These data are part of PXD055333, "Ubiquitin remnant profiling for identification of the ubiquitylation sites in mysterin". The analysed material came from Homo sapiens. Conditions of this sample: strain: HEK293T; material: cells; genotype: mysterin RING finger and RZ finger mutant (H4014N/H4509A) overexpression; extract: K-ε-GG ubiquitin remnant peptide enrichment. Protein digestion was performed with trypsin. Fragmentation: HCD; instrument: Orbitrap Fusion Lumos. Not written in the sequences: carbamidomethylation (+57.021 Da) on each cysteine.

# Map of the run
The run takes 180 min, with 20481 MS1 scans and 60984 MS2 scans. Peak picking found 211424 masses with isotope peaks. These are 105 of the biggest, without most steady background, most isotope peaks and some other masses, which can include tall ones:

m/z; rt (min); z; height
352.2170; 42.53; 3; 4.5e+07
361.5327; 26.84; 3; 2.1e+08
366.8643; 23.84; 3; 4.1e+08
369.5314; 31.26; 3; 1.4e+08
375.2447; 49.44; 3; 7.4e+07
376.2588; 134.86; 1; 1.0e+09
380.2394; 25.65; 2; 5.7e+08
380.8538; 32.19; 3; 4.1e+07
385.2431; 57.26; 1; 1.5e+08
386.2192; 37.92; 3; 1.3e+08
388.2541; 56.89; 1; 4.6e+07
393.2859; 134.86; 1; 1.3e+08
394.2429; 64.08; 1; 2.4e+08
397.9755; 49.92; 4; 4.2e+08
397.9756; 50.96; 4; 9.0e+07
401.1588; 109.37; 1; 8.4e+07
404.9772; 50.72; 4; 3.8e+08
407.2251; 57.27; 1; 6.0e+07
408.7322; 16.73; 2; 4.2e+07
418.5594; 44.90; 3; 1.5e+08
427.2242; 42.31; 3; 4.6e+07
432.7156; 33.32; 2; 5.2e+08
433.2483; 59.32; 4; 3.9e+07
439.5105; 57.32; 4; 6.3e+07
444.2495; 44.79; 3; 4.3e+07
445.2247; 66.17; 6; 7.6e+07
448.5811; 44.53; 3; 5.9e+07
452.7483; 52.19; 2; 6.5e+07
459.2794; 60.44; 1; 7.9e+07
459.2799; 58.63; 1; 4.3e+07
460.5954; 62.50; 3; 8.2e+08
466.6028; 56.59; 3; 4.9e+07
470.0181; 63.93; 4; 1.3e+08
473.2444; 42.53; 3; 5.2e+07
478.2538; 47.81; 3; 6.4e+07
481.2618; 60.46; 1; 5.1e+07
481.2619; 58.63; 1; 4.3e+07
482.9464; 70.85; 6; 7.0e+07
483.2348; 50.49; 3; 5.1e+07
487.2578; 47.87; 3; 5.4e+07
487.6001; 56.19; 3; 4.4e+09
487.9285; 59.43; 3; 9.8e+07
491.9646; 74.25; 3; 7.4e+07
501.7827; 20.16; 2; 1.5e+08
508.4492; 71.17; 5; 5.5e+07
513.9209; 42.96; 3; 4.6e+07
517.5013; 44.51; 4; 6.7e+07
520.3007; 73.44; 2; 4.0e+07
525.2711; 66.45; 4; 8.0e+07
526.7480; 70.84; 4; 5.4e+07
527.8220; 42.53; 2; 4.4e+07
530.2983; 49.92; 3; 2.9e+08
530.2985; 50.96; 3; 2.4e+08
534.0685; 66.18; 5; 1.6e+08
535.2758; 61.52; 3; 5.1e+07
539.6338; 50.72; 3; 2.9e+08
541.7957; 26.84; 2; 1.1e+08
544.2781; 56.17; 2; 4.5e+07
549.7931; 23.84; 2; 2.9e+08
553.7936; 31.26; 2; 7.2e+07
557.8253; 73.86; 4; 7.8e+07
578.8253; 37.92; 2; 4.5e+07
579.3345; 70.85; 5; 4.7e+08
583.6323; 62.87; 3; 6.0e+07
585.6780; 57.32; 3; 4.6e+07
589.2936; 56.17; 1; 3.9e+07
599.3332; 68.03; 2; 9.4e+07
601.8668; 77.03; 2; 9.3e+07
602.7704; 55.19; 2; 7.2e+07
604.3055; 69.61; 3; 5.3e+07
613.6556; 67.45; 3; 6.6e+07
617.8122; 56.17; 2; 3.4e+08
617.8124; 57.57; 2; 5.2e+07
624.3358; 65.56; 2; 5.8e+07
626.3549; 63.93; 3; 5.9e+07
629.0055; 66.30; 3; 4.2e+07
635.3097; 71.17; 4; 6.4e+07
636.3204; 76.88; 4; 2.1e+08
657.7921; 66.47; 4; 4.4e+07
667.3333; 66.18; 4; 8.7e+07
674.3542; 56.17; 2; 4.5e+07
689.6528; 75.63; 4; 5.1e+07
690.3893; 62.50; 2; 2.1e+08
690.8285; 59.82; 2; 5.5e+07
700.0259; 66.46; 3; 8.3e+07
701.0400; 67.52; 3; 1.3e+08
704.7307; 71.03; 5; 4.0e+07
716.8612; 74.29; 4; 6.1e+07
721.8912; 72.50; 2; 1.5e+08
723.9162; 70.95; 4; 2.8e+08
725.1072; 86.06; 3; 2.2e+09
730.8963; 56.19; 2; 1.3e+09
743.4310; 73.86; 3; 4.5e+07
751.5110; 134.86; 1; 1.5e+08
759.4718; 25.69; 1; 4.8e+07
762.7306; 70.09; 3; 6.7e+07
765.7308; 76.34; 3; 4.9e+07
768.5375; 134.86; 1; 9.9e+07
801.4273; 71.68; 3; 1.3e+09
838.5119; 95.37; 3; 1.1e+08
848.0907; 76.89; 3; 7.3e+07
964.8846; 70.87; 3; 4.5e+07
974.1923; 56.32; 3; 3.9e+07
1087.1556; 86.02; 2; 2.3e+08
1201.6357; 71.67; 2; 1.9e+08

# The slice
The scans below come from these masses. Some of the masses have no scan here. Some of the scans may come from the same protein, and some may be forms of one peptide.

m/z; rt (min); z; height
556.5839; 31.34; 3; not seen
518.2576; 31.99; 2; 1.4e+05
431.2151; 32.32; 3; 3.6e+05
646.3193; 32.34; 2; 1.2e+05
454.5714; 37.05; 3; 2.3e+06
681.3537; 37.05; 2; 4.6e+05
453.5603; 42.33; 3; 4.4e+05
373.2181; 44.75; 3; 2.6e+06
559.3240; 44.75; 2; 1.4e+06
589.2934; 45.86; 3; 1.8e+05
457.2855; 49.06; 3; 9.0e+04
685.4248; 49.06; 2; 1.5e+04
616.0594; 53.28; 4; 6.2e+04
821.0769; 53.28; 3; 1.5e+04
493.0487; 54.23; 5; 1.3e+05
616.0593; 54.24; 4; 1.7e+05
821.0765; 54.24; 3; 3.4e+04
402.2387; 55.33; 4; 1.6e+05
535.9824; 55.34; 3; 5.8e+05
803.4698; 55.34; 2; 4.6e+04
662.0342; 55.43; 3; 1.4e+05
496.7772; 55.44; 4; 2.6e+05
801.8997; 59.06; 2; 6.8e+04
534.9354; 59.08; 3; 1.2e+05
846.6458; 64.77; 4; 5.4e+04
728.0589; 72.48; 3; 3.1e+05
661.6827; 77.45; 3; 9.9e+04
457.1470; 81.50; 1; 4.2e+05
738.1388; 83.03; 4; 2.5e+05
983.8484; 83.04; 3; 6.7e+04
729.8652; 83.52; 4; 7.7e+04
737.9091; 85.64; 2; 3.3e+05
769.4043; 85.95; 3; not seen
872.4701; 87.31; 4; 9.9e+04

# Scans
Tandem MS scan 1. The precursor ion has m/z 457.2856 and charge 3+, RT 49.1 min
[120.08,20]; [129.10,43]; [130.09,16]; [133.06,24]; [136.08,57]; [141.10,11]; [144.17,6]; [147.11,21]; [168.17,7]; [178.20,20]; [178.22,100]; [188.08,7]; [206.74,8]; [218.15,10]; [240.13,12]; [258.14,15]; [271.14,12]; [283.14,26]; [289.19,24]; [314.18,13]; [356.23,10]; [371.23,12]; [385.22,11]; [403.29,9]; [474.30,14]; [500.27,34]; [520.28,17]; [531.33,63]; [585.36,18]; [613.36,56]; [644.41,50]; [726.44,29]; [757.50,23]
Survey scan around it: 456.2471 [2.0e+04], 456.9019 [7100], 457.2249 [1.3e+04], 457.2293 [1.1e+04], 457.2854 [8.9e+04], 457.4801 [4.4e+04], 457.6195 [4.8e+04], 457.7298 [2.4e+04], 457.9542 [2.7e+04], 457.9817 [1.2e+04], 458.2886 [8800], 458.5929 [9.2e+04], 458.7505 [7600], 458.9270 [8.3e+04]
Peak annotations: 147.11 is y1 +K, 218.15 is y2 +A, 289.19 is y3 +A, 531.33 is y4 +K[GG], 644.41 is y5 +I, 757.50 is y6 +L, 258.14 is b2 +KE, 500.27 is b4 +EI, 613.36 is b5 +L, 726.44 is b6 +L, 129.10 is y1-18, 130.09 is y1-17, 240.13 is b2-18, 585.36 is a5, 314.18 is int(K[GG]A), 356.23 is int(IK[GG]), 385.22 is int(K[GG]AA)
Best candidate: KEEILLIK[GG]AAK
Reliability: very high
Other possibilities: none in contention

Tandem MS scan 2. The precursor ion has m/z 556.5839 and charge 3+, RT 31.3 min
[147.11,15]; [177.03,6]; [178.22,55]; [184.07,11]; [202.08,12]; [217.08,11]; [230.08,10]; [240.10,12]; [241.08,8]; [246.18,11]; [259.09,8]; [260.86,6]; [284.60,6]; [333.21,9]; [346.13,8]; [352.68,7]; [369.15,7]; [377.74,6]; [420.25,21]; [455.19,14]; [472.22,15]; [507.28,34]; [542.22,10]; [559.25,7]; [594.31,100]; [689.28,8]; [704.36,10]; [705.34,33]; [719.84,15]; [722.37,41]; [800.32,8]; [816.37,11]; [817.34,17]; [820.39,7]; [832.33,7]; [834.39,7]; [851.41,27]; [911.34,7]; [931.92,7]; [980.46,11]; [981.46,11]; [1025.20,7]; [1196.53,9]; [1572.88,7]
Peak annotations: 147.11 is y1 +K, 246.18 is y2 +V, 333.21 is y3 +S, 420.25 is y4 +S, 507.28 is y5 +S, 594.31 is y6 +S, 722.37 is y7 +Q, 851.41 is y8 +E, 980.46 is y9 +E, 1196.53 is y11 +SE, 719.84 is y12(2+) +K[GG], 230.08 is b2 +ND, 472.22 is b3 +K[GG], 559.25 is b4 +S, 817.34 is b6 +EE, 704.36 is y7-18, 705.34 is y7-17, 352.68 is y7-18(2+), 834.39 is y8-17, 455.19 is b3-17, 542.22 is b4-17, 800.32 is b6-17, 202.08 is a2, 217.08 is int(SE), 241.08 is int(EE-18), 259.09 is int(EE), 981.46 is y9 M+1
Best candidate: NDK[GG]SEEEQSSSSVK
Reliability: very high
Other possibilities: none in contention

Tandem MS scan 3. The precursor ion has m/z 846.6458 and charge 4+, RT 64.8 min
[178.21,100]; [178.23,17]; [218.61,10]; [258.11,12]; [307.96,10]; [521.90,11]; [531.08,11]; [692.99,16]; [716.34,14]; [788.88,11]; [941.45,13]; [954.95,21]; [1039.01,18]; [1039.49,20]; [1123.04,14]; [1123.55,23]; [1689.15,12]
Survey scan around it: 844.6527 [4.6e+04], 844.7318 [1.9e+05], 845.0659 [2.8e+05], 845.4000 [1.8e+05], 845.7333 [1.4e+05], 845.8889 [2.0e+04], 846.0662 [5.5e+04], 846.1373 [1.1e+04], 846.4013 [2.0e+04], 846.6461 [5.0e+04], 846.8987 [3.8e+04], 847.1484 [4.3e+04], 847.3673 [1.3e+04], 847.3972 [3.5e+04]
Peak annotations: 941.45 is y8, 954.95 is y17(2+), 1039.01 is y19(2+) +PA, 692.99 is y19(3+), 1123.04 is y21(2+) +PA, 258.11 is b3 +DAA, 1123.55 is y21(2+) M+1
Best candidate: DAAAGPDVGAAGDAPAPAPNK[GG]DGDAGVGSGHWELR
Reliability: low
Other possibilities: none in contention

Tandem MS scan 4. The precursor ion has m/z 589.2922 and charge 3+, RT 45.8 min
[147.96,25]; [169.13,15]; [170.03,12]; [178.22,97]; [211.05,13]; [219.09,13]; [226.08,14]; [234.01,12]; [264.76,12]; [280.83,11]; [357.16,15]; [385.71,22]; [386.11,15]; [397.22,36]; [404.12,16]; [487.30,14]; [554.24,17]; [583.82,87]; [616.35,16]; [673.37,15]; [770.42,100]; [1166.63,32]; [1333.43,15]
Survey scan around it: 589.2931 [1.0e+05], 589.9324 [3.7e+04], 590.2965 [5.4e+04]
Peak annotations: 487.30 is y5, 616.35 is y6 +E, 673.37 is y7 +G, 770.42 is y8 +P, 385.71 is y8(2+), 1166.63 is y11 +PGK[GG], 583.82 is y11(2+), 404.12 is b3 +ENC, 226.08 is b2-18, 386.11 is b3-18, 357.16 is int(CPV), 397.22 is int(PGK[GG])
Best candidate: ENCPVPGK[GG]PGEAVAAR
Reliability: high
Other possibilities: none in contention

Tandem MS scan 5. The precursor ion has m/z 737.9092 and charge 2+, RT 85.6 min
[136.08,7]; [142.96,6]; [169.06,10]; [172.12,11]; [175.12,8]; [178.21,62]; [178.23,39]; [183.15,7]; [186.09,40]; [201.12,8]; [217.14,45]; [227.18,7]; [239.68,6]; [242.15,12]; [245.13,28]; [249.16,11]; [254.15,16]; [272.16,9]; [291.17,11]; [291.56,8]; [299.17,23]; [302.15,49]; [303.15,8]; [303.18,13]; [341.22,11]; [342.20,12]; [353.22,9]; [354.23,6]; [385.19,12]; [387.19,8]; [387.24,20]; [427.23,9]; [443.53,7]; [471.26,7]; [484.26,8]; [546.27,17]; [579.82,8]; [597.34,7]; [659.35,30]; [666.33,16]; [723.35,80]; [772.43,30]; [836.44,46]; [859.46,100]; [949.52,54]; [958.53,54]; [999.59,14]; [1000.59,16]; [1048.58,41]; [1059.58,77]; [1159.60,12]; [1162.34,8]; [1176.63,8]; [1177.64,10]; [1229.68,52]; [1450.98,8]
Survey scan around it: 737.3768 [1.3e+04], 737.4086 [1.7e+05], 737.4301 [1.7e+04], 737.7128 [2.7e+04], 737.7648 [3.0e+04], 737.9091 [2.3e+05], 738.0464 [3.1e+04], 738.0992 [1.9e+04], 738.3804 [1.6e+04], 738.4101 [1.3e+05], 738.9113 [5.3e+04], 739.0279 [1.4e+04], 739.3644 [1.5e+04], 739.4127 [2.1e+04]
Peak annotations: 291.17 is y3 +SGK, 666.33 is y6 +PMF, 723.35 is y7 +G, 836.44 is y8 +L, 949.52 is y9 +I, 1048.58 is y10 +V, 1176.63 is y11 +Q, 186.09 is b2 +GQ, 299.17 is b3 +I, 427.23 is b4 +Q, 1159.60 is y11-17, 579.82 is y11-18(2+), 169.06 is b2-17, 341.22 is int(IQV), 1177.64 is y11 M+1
Best candidate: GQIQVILGPMFSGK
Reliability: very high
Other possibilities: none in contention
Likely also present: MLGLTVSLIQDAGR [z=2] - 175.12 is y1, 245.13 is b2, 302.15 is b3, 546.27 is y5, 659.35 is y6, 772.43 is y7, 859.46 is y8, 958.53 is y9, 1059.58 is y10

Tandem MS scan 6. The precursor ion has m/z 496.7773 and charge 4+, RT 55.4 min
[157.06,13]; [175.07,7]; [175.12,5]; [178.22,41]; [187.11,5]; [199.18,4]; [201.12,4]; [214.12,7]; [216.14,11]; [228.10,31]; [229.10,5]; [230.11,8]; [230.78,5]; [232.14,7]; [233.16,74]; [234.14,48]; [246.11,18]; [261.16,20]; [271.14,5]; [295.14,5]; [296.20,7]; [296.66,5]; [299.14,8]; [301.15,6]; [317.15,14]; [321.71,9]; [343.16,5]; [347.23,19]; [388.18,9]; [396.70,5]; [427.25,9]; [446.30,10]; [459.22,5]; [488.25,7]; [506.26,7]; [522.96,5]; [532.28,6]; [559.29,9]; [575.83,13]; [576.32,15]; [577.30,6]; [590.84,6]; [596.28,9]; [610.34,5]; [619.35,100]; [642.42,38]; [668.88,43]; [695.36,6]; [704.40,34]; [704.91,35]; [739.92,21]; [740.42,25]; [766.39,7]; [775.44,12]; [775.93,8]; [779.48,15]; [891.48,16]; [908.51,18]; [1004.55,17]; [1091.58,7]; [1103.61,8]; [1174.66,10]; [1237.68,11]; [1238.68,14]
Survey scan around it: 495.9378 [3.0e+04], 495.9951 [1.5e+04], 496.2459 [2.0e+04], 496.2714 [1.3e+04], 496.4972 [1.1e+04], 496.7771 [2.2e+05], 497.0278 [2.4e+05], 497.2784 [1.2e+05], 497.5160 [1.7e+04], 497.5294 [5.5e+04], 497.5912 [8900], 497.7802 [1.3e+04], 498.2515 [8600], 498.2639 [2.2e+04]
Peak annotations: 234.14 is y2 +SK, 347.23 is y3 +I, 446.30 is y4 +V, 642.42 is y6 +PV, 321.71 is y6(2+), 779.48 is y7 +H, 575.83 is y9(2+) +K[GG]E, 619.35 is y10(2+) +S, 668.88 is y11(2+) +V, 704.40 is y12(2+) +A, 739.92 is y13(2+) +A, 775.44 is y14(2+) +A, 261.16 is b2 +FL, 506.26 is b5 +SSA, 577.30 is b6 +A, 216.14 is y2-18, 610.34 is y10-18(2+), 488.25 is b5-18, 559.29 is b6-18, 233.16 is a2, 157.06 is int(SS-18), 175.07 is int(SS), 187.11 is int(VS), 201.12 is int(LS), 214.12 is int(AAA), 228.10 is int(SSA-18), 230.11 is int(SAA), 246.11 is int(SSA), 296.20 is int(PVV), 301.15 is int(SAAA), 317.15 is int(SSAA), 459.22 is int(SK[GG]E), 596.28 is int(SK[GG]EH), 704.91 is y12(2+) M+1, 740.42 is y13(2+) M+1
Best candidate: FLSSAAAVSK[GG]EHPVVISK
Reliability: very high
Other possibilities: none in contention

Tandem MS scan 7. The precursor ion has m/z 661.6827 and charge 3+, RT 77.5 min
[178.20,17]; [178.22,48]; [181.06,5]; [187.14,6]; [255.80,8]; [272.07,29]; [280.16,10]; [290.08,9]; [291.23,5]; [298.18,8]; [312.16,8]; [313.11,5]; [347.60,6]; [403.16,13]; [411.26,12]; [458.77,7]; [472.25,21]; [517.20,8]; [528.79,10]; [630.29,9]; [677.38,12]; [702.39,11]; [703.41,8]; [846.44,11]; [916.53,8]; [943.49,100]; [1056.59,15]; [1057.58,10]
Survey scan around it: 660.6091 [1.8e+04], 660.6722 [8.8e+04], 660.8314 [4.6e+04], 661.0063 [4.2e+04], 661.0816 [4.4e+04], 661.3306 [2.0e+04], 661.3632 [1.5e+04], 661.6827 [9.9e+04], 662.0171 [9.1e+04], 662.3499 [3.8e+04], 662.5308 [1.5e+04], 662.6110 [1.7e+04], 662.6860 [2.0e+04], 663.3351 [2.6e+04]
Peak annotations: 702.39 is y5, 846.44 is y7 +GS, 943.49 is y8 +P, 472.25 is y8(2+), 1056.59 is y9 +L, 528.79 is y9(2+), 677.38 is y12(2+) +PTV, 290.08 is b2 +[Acetyl]-SC, 403.16 is b3 +I, 517.20 is b4 +N, 630.29 is b5 +L, 272.07 is b2-18, 280.16 is int(PTV-18), 298.18 is int(PTV), 411.26 is int(LPTV)
Best candidate: [Acetyl]-SCINLPTVLPGSPSK[GG]TR
Reliability: very high
Other possibilities: none in contention

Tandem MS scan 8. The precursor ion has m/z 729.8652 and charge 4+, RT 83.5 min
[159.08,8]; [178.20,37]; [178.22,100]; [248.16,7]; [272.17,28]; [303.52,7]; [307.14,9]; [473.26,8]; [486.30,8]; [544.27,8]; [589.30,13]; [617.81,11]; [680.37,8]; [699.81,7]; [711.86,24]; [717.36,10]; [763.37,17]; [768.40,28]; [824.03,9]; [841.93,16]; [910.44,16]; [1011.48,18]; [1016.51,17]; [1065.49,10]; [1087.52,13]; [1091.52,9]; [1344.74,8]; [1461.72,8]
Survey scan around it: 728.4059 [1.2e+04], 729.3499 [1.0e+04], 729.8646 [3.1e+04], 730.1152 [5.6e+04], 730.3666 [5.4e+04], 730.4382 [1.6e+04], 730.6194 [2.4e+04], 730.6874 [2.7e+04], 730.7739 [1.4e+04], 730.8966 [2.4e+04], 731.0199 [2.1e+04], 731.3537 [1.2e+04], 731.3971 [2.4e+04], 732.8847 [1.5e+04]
Peak annotations: 248.16 is y2 +TK, 680.37 is y6, 711.86 is y13(2+), 768.40 is y14(2+) +I, 841.93 is y15(2+) +F, 763.37 is y20(3+), 473.26 is b3 +VMK[GG], 1087.52 is b9, 544.27 is b9(2+)
Best candidate: VMK[GG]GVDDLDFFIGDEAIEKPTYATK
Reliability: high
Other possibilities: none in contention

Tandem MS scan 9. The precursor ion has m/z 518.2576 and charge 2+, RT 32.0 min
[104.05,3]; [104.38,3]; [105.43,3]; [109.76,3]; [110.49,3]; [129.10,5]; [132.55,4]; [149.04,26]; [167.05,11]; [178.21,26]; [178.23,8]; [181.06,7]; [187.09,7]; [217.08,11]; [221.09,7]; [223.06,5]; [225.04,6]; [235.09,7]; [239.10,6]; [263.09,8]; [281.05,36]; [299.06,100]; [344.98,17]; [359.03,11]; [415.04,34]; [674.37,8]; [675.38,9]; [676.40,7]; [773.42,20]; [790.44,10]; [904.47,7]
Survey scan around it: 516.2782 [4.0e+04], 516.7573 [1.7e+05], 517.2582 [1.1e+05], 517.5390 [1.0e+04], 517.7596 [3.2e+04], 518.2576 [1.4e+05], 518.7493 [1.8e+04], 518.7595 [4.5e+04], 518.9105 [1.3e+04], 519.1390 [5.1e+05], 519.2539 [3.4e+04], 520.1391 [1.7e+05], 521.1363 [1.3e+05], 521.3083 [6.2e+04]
Peak annotations: 674.37 is y4, 773.42 is y5 +V, 904.47 is y6 +M, 263.09 is b2 +MM, 235.09 is a2, 104.05 is imm M
Best candidate: MMVQK[GG]ER
Reliability: high
Other possibilities: none in contention

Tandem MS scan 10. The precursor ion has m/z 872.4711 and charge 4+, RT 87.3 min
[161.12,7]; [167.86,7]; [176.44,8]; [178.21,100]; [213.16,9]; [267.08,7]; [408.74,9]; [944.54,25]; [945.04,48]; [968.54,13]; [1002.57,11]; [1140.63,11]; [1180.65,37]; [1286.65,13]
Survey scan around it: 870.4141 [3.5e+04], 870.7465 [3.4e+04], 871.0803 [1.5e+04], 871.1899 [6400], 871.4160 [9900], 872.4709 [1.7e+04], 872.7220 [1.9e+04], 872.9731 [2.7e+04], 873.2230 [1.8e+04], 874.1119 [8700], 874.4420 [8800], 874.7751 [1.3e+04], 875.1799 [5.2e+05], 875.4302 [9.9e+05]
Peak annotations: 1140.63 is y9, 944.54 is y16(2+), 1180.65 is y20(2+), 213.16 is b2 +LV, 945.04 is y16(2+) M+1
Best candidate: LVQN[Deamidated]GTEPSSLPFLDPNARPLVPEVSIK[GG]TPR
Reliability: low
Other possibilities: none in contention

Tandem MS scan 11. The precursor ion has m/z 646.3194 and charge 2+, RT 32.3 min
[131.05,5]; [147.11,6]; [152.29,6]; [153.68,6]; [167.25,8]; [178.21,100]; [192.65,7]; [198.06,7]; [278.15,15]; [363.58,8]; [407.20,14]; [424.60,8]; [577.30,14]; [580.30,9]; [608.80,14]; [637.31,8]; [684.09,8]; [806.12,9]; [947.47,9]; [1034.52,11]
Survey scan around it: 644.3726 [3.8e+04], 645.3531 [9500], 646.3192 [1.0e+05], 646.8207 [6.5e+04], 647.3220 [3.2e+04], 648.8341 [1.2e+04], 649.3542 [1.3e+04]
Peak annotations: 147.11 is y1 +K, 278.15 is y2 +M, 407.20 is y3 +E, 577.30 is y5 +AV, 1034.52 is y8 +SK[GG]Q, 637.31 is prec-18(2+)
Best candidate: EQSK[GG]QAVEMK
Reliability: very high
Other possibilities: none in contention

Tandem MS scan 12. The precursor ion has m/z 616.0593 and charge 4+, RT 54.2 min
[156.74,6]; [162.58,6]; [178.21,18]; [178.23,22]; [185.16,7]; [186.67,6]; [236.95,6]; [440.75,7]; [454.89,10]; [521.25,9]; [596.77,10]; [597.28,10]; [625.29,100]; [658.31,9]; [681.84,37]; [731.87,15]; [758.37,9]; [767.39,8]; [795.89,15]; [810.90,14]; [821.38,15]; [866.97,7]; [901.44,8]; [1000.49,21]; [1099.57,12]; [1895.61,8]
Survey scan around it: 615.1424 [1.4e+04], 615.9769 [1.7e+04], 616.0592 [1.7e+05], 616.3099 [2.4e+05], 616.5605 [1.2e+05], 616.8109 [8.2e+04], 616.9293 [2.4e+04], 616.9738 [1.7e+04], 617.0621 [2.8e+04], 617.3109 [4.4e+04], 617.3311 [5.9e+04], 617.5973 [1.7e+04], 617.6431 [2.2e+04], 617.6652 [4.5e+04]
Peak annotations: 521.25 is y4, 658.31 is y5 +H, 821.38 is y6 +Y, 596.77 is y10(2+), 625.29 is y11(2+) +G, 681.84 is y12(2+) +I, 454.89 is y12(3+), 795.89 is y14(2+) +EV, 1000.49 is b8, 1099.57 is b9 +V, 901.44 is y16-17(2+)
Best candidate: LGTEK[GG]EVEVIGGADKYHSVCR
Reliability: high
Other possibilities: none in contention

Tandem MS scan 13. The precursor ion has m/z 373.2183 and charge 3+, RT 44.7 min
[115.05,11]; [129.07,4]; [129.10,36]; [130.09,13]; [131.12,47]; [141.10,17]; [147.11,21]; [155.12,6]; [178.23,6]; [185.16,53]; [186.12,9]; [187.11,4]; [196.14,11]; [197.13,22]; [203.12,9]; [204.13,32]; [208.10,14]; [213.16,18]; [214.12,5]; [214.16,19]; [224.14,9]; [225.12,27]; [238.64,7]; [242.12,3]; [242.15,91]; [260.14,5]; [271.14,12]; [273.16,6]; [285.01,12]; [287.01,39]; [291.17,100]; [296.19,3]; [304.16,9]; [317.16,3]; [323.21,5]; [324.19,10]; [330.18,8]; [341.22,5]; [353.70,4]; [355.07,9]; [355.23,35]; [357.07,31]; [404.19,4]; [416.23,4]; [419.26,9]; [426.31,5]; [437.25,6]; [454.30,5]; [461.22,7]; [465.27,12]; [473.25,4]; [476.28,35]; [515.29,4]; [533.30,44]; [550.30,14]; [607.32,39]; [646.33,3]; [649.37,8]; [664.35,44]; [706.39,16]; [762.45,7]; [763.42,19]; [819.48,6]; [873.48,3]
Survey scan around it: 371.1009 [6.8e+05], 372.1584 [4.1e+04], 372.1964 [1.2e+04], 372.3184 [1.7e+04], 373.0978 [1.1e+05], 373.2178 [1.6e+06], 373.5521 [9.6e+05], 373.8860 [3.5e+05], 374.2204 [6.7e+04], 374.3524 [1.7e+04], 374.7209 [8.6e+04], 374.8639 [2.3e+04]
Peak annotations: 147.11 is y1 +K, 204.13 is y2 +G, 291.17 is y3 +S, 533.30 is y4 +K[GG], 664.35 is y5 +M, 763.42 is y6 +V, 242.15 is b2 +LQ, 355.23 is b3 +L, 454.30 is b4 +V, 129.10 is y1-18, 130.09 is y1-17, 186.12 is y2-18, 187.11 is y2-17, 273.16 is y3-18, 515.29 is y4-18, 646.33 is y5-18, 224.14 is b2-18, 225.12 is b2-17, 214.16 is a2, 426.31 is a4, 185.16 is int(LV-28), 213.16 is int(LV), 330.18 is int(K[GG]S), 341.22 is int(QLV), 461.22 is int(MK[GG]S), 473.25 is int(VMK[GG])
Best candidate: LQLVMK[GG]SGK
Reliability: very high
Other possibilities: none in contention

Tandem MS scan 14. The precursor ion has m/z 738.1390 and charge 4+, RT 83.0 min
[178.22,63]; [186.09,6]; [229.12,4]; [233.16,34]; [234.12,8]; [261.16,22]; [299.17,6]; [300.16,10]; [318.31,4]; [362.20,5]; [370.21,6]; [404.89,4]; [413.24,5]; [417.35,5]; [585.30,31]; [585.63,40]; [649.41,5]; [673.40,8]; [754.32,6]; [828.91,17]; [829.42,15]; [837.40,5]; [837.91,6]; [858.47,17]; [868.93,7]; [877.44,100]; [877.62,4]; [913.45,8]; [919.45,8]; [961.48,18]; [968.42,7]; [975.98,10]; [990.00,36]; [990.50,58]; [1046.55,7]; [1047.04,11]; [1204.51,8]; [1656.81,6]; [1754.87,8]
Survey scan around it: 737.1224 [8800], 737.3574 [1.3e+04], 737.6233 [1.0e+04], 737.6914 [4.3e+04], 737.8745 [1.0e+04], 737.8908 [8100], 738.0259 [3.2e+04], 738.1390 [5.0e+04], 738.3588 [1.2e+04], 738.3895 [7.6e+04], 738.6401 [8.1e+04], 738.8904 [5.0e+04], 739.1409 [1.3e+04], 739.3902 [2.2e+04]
Peak annotations: 362.20 is y3 +SQK, 754.32 is y6 +CMT, 968.42 is y8 +VD, 1656.81 is y13, 828.91 is y13(2+), 877.44 is y14(2+) +P, 585.30 is y14(3+), 961.48 is y16(2+) +PA, 990.00 is y17(2+) +G, 1046.55 is y18(2+) +I, 261.16 is b2 +LF, 673.40 is b6, 858.47 is b8 +GQ, 868.93 is y14-17(2+), 233.16 is a2, 186.09 is int(GQ), 229.12 is int(VE), 299.17 is int(LGQ), 300.16 is int(VEA), 370.21 is int(ALGQ), 413.24 is int(VEAL), 649.41 is int(PPLK[GG]V), 585.63 is y14(3+) M+1, 990.50 is y17(2+) M+1, 1047.04 is y18(2+) M+1
Best candidate: LFVEALGQIGPAPPLK[GG]VHVDCMTSQK
Reliability: high
Other possibilities: none in contention

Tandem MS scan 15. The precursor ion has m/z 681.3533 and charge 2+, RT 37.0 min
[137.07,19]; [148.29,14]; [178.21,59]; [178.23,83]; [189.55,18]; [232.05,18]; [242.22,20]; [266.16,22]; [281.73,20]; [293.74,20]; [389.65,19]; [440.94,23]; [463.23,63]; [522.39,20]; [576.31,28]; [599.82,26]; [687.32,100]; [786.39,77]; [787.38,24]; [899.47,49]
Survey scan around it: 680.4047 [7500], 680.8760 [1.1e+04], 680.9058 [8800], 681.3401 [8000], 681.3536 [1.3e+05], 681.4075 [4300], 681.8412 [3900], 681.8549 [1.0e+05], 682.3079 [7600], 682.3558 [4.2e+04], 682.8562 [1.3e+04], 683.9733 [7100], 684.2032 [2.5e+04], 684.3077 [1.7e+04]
Peak annotations: 687.32 is y6, 786.39 is y7 +V, 899.47 is y8 +I, 599.82 is y10(2+) +GK[GG], 463.23 is b3 +YGK[GG], 576.31 is b4 +I, 266.16 is y2-18
Best candidate: YGK[GG]IVGCSVHK
Reliability: high
Other possibilities: none in contention

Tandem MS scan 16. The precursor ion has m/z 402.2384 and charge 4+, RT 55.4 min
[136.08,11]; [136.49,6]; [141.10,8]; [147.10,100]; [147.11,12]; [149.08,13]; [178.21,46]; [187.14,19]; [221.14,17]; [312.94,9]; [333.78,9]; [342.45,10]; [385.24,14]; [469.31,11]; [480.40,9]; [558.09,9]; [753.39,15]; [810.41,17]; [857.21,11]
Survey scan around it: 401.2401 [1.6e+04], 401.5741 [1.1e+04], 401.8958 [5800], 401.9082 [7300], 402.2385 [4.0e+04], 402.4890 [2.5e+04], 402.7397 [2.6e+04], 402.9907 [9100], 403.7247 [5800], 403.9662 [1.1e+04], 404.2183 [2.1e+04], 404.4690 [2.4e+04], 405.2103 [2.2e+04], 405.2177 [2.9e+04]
Peak annotations: 147.11 is y1 +K, 753.39 is y5, 810.41 is y6 +G, 469.31 is b4, 136.08 is imm Y
Best candidate: KNILLTIGSYK[GG]NK
Reliability: high
Other possibilities: KNILLTIGSYKNK[GG] [very low]

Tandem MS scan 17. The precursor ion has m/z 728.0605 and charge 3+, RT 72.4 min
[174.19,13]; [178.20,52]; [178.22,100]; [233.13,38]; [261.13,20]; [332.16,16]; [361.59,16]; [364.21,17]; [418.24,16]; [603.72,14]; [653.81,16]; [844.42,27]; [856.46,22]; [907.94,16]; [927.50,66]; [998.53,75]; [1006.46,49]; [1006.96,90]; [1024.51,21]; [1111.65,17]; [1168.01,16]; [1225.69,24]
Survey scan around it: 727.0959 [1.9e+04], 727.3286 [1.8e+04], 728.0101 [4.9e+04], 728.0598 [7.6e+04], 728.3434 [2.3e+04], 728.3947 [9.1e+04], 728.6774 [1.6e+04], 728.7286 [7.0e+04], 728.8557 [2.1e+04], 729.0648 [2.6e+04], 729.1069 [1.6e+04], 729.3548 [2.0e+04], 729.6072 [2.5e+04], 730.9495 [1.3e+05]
Peak annotations: 364.21 is y5(2+), 856.46 is y6 +E, 927.50 is y7 +A, 998.53 is y8 +A, 261.13 is b2 +M[Oxidation]I, 332.16 is b3 +A, 844.42 is b8, 233.13 is a2
Best candidate: M[Oxidation]IAGQVLDINLAAEPK[GG]VNR
Reliability: high
Other possibilities: none in contention

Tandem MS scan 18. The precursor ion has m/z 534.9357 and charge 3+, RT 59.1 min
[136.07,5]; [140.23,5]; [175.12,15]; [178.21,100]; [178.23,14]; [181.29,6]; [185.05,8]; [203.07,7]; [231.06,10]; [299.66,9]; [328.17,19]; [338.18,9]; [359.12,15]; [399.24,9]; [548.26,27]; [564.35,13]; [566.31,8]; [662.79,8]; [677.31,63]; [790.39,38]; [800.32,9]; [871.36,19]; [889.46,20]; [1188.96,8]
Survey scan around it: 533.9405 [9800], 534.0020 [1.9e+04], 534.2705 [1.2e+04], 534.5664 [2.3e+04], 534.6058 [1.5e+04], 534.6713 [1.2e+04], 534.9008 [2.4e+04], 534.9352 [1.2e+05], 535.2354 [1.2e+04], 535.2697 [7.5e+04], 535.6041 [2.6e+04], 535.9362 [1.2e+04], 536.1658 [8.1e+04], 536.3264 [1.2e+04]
Peak annotations: 175.12 is y1 +R, 548.26 is y4 +CNV, 677.31 is y5 +E, 790.39 is y6 +I, 889.46 is y7 +V, 231.06 is b2 +DD, 359.12 is b3 +Q, 203.07 is a2
Best candidate: DDQLK[GG]VIECNVR
Reliability: very high
Other possibilities: none in contention

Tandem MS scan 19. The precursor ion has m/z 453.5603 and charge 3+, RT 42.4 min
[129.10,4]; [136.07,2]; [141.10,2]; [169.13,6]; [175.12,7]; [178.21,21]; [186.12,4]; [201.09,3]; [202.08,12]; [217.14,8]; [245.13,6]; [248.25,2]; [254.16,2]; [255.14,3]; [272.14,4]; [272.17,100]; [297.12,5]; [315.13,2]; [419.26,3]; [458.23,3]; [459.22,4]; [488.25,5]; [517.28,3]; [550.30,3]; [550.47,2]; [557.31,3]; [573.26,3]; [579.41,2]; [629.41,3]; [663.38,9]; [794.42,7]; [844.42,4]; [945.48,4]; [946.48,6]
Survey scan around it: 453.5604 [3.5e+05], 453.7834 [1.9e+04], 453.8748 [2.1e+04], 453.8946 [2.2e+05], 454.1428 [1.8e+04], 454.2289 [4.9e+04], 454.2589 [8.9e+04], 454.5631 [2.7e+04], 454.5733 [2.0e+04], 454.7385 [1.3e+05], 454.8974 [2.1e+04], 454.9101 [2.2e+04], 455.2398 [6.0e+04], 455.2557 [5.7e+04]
Peak annotations: 175.12 is y1 +R, 272.17 is y2 +P, 488.25 is y4 +TD, 844.42 is y6 +NK[GG], 945.48 is y7 +T, 201.09 is b2 +[Acetyl]-AS, 315.13 is b3 +N, 254.16 is y2-18, 255.14 is y2-17, 297.12 is b3-18, 202.08 is int(SN), 458.23 is int(TNK[GG]), 459.22 is int(K[GG]TD), 573.26 is int(NK[GG]TD)
Best candidate: [Acetyl]-ASNVTNK[GG]TDPR
Reliability: very high
Other possibilities: none in contention

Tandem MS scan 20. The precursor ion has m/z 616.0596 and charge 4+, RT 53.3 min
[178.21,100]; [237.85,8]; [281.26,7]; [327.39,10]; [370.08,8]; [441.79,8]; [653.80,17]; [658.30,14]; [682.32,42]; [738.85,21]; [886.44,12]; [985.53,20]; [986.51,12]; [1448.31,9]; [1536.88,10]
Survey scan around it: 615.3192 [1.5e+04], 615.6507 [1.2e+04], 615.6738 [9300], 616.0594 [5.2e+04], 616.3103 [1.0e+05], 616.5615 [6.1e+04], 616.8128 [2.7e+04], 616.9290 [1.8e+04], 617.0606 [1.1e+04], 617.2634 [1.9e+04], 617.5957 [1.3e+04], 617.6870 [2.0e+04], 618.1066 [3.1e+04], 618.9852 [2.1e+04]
Peak annotations: 658.30 is y5, 653.80 is y10(2+), 682.32 is y11(2+) +G, 738.85 is y12(2+) +I, 886.44 is b8, 985.53 is b9 +V
Best candidate: LGTEKEVEVIGGADK[GG]YHSVCR
Reliability: high
Other possibilities: none in contention

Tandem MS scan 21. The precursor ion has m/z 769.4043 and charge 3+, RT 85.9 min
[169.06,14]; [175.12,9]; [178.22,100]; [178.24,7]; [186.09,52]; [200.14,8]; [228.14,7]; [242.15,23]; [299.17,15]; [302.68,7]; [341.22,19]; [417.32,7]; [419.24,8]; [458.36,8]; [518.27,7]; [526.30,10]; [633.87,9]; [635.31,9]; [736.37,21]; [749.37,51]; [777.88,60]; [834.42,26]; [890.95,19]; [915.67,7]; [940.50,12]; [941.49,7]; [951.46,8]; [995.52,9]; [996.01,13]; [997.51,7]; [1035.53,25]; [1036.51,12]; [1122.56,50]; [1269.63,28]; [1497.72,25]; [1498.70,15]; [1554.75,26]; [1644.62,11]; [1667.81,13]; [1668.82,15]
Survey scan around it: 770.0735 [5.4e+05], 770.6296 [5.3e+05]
Against scan 5, this peptide measures about 831.39 Da heavier. The peaks in common include that scan's b2 and b3. Shifted by that mass: that scan's y3 to 1122.56 (y9 here), y6 to 1497.72 (y12 here), y7 to 1554.75 (y13 here), y8 to 1667.81 (y14 here).
Peak annotations: 175.12 is y1 +R, 419.24 is y3 +LM, 736.37 is y6 +STE, 1035.53 is y8 +GK[GG], 518.27 is y8(2+), 1122.56 is y9 +S, 1269.63 is y10 +F, 635.31 is y10(2+), 1497.72 is y12 +PM, 749.37 is y12(2+), 1554.75 is y13 +G, 777.88 is y13(2+), 1667.81 is y14 +L, 834.42 is y14(2+), 890.95 is y15(2+) +I, 940.50 is y16(2+) +V, 186.09 is b2 +GQ, 299.17 is b3 +I, 526.30 is b5 +QV, 995.52 is y17-18(2+), 996.01 is y17-17(2+), 169.06 is b2-17, 200.14 is int(QV-28), 228.14 is int(QV), 242.15 is int(QI), 341.22 is int(IQV), 1668.82 is y14 M+1
Best candidate: GQIQVILGPMFSGK[GG]STELMR
Reliability: very high
Other possibilities: none in contention

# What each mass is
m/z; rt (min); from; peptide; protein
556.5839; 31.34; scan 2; NDK[GG]SEEEQSSSSVK; HNRNPC
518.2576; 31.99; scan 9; MMVQK[GG]ER; CAD
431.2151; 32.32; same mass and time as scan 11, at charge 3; EQSK[GG]QAVEMK; HNRNPC
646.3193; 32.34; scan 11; EQSK[GG]QAVEMK; HNRNPC
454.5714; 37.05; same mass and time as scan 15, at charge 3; YGK[GG]IVGCSVHK; HNRNPC (or a close relative)
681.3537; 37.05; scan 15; YGK[GG]IVGCSVHK; HNRNPC (or a close relative)
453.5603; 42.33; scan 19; [Acetyl]-ASNVTNK[GG]TDPR; HNRNPC
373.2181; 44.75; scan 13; LQLVMK[GG]SGK; RPL30
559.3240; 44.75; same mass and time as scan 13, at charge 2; LQLVMK[GG]SGK; RPL30
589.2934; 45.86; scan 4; ENCPVPGK[GG]PGEAVAAR; TK1
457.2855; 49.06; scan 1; KEEILLIK[GG]AAK; CAD
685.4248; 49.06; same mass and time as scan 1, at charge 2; KEEILLIK[GG]AAK; CAD
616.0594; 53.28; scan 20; LGTEKEVEVIGGADK[GG]YHSVCR; TK1
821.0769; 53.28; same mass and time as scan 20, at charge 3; LGTEKEVEVIGGADK[GG]YHSVCR; TK1
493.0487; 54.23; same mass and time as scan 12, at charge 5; LGTEK[GG]EVEVIGGADKYHSVCR; TK1
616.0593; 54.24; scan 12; LGTEK[GG]EVEVIGGADKYHSVCR; TK1
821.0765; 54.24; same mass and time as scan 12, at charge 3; LGTEK[GG]EVEVIGGADKYHSVCR; TK1
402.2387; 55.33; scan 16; KNILLTIGSYK[GG]NK (site uncertain); CAD
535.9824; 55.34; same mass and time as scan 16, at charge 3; KNILLTIGSYK[GG]NK (site uncertain); CAD
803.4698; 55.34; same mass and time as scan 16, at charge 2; KNILLTIGSYK[GG]NK (site uncertain); CAD
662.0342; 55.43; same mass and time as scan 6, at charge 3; FLSSAAAVSK[GG]EHPVVISK; CAD
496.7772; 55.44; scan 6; FLSSAAAVSK[GG]EHPVVISK; CAD
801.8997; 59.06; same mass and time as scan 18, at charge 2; DDQLK[GG]VIECNVR; CAD
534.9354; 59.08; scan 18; DDQLK[GG]VIECNVR; CAD
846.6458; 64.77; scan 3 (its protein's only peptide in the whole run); DAAAGPDVGAAGDAPAPAPNK[GG]DGDAGVGSGHWELR (uncertain); DGAT1, if the peptide is right (rests on one peptide)
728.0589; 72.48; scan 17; M[Oxidation]IAGQVLDINLAAEPK[GG]VNR; HNRNPC
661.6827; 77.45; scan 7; [Acetyl]-SCINLPTVLPGSPSK[GG]TR; TK1
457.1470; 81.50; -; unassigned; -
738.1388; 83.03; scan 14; LFVEALGQIGPAPPLK[GG]VHVDCMTSQK; CAD
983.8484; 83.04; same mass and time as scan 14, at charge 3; LFVEALGQIGPAPPLK[GG]VHVDCMTSQK; CAD
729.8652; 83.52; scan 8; VMK[GG]GVDDLDFFIGDEAIEKPTYATK; ACTR3
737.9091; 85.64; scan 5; GQIQVILGPMFSGK; TK1
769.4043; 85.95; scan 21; GQIQVILGPMFSGK[GG]STELMR; TK1
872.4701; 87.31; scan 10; LVQN[Deamidated]GTEPSSLPFLDPNARPLVPEVSIK[GG]TPR (uncertain); CAD, if the peptide is right

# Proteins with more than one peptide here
- Scans 1, 6, 9, 14, 16 and 18: 6 peptides of Multifunctional protein CAD (CAD, P27708). These scans cover residues 1110-1127, 1207-1218, 1313-1325, 1435-1460, 1618-1628 and 1949-1955 of its 2225 residues. Scan 10 may belong here too.
- Scans 2, 11, 15, 17 and 19: 5 peptides of Heterogeneous nuclear ribonucleoproteins C1/C2 (HNRNPC, P07910). These scans cover residues 2-12, 40-50, 74-92 and 220-243 of its 306 residues. 1 of the peptides could also come from a close relative.
- Scans 4, 5, 7, 12, 20 and 21: 5 peptides of Thymidine kinase, cytosolic (TK1, P04183). These scans cover residues 2-38, 166-186 and 204-219 of its 234 residues.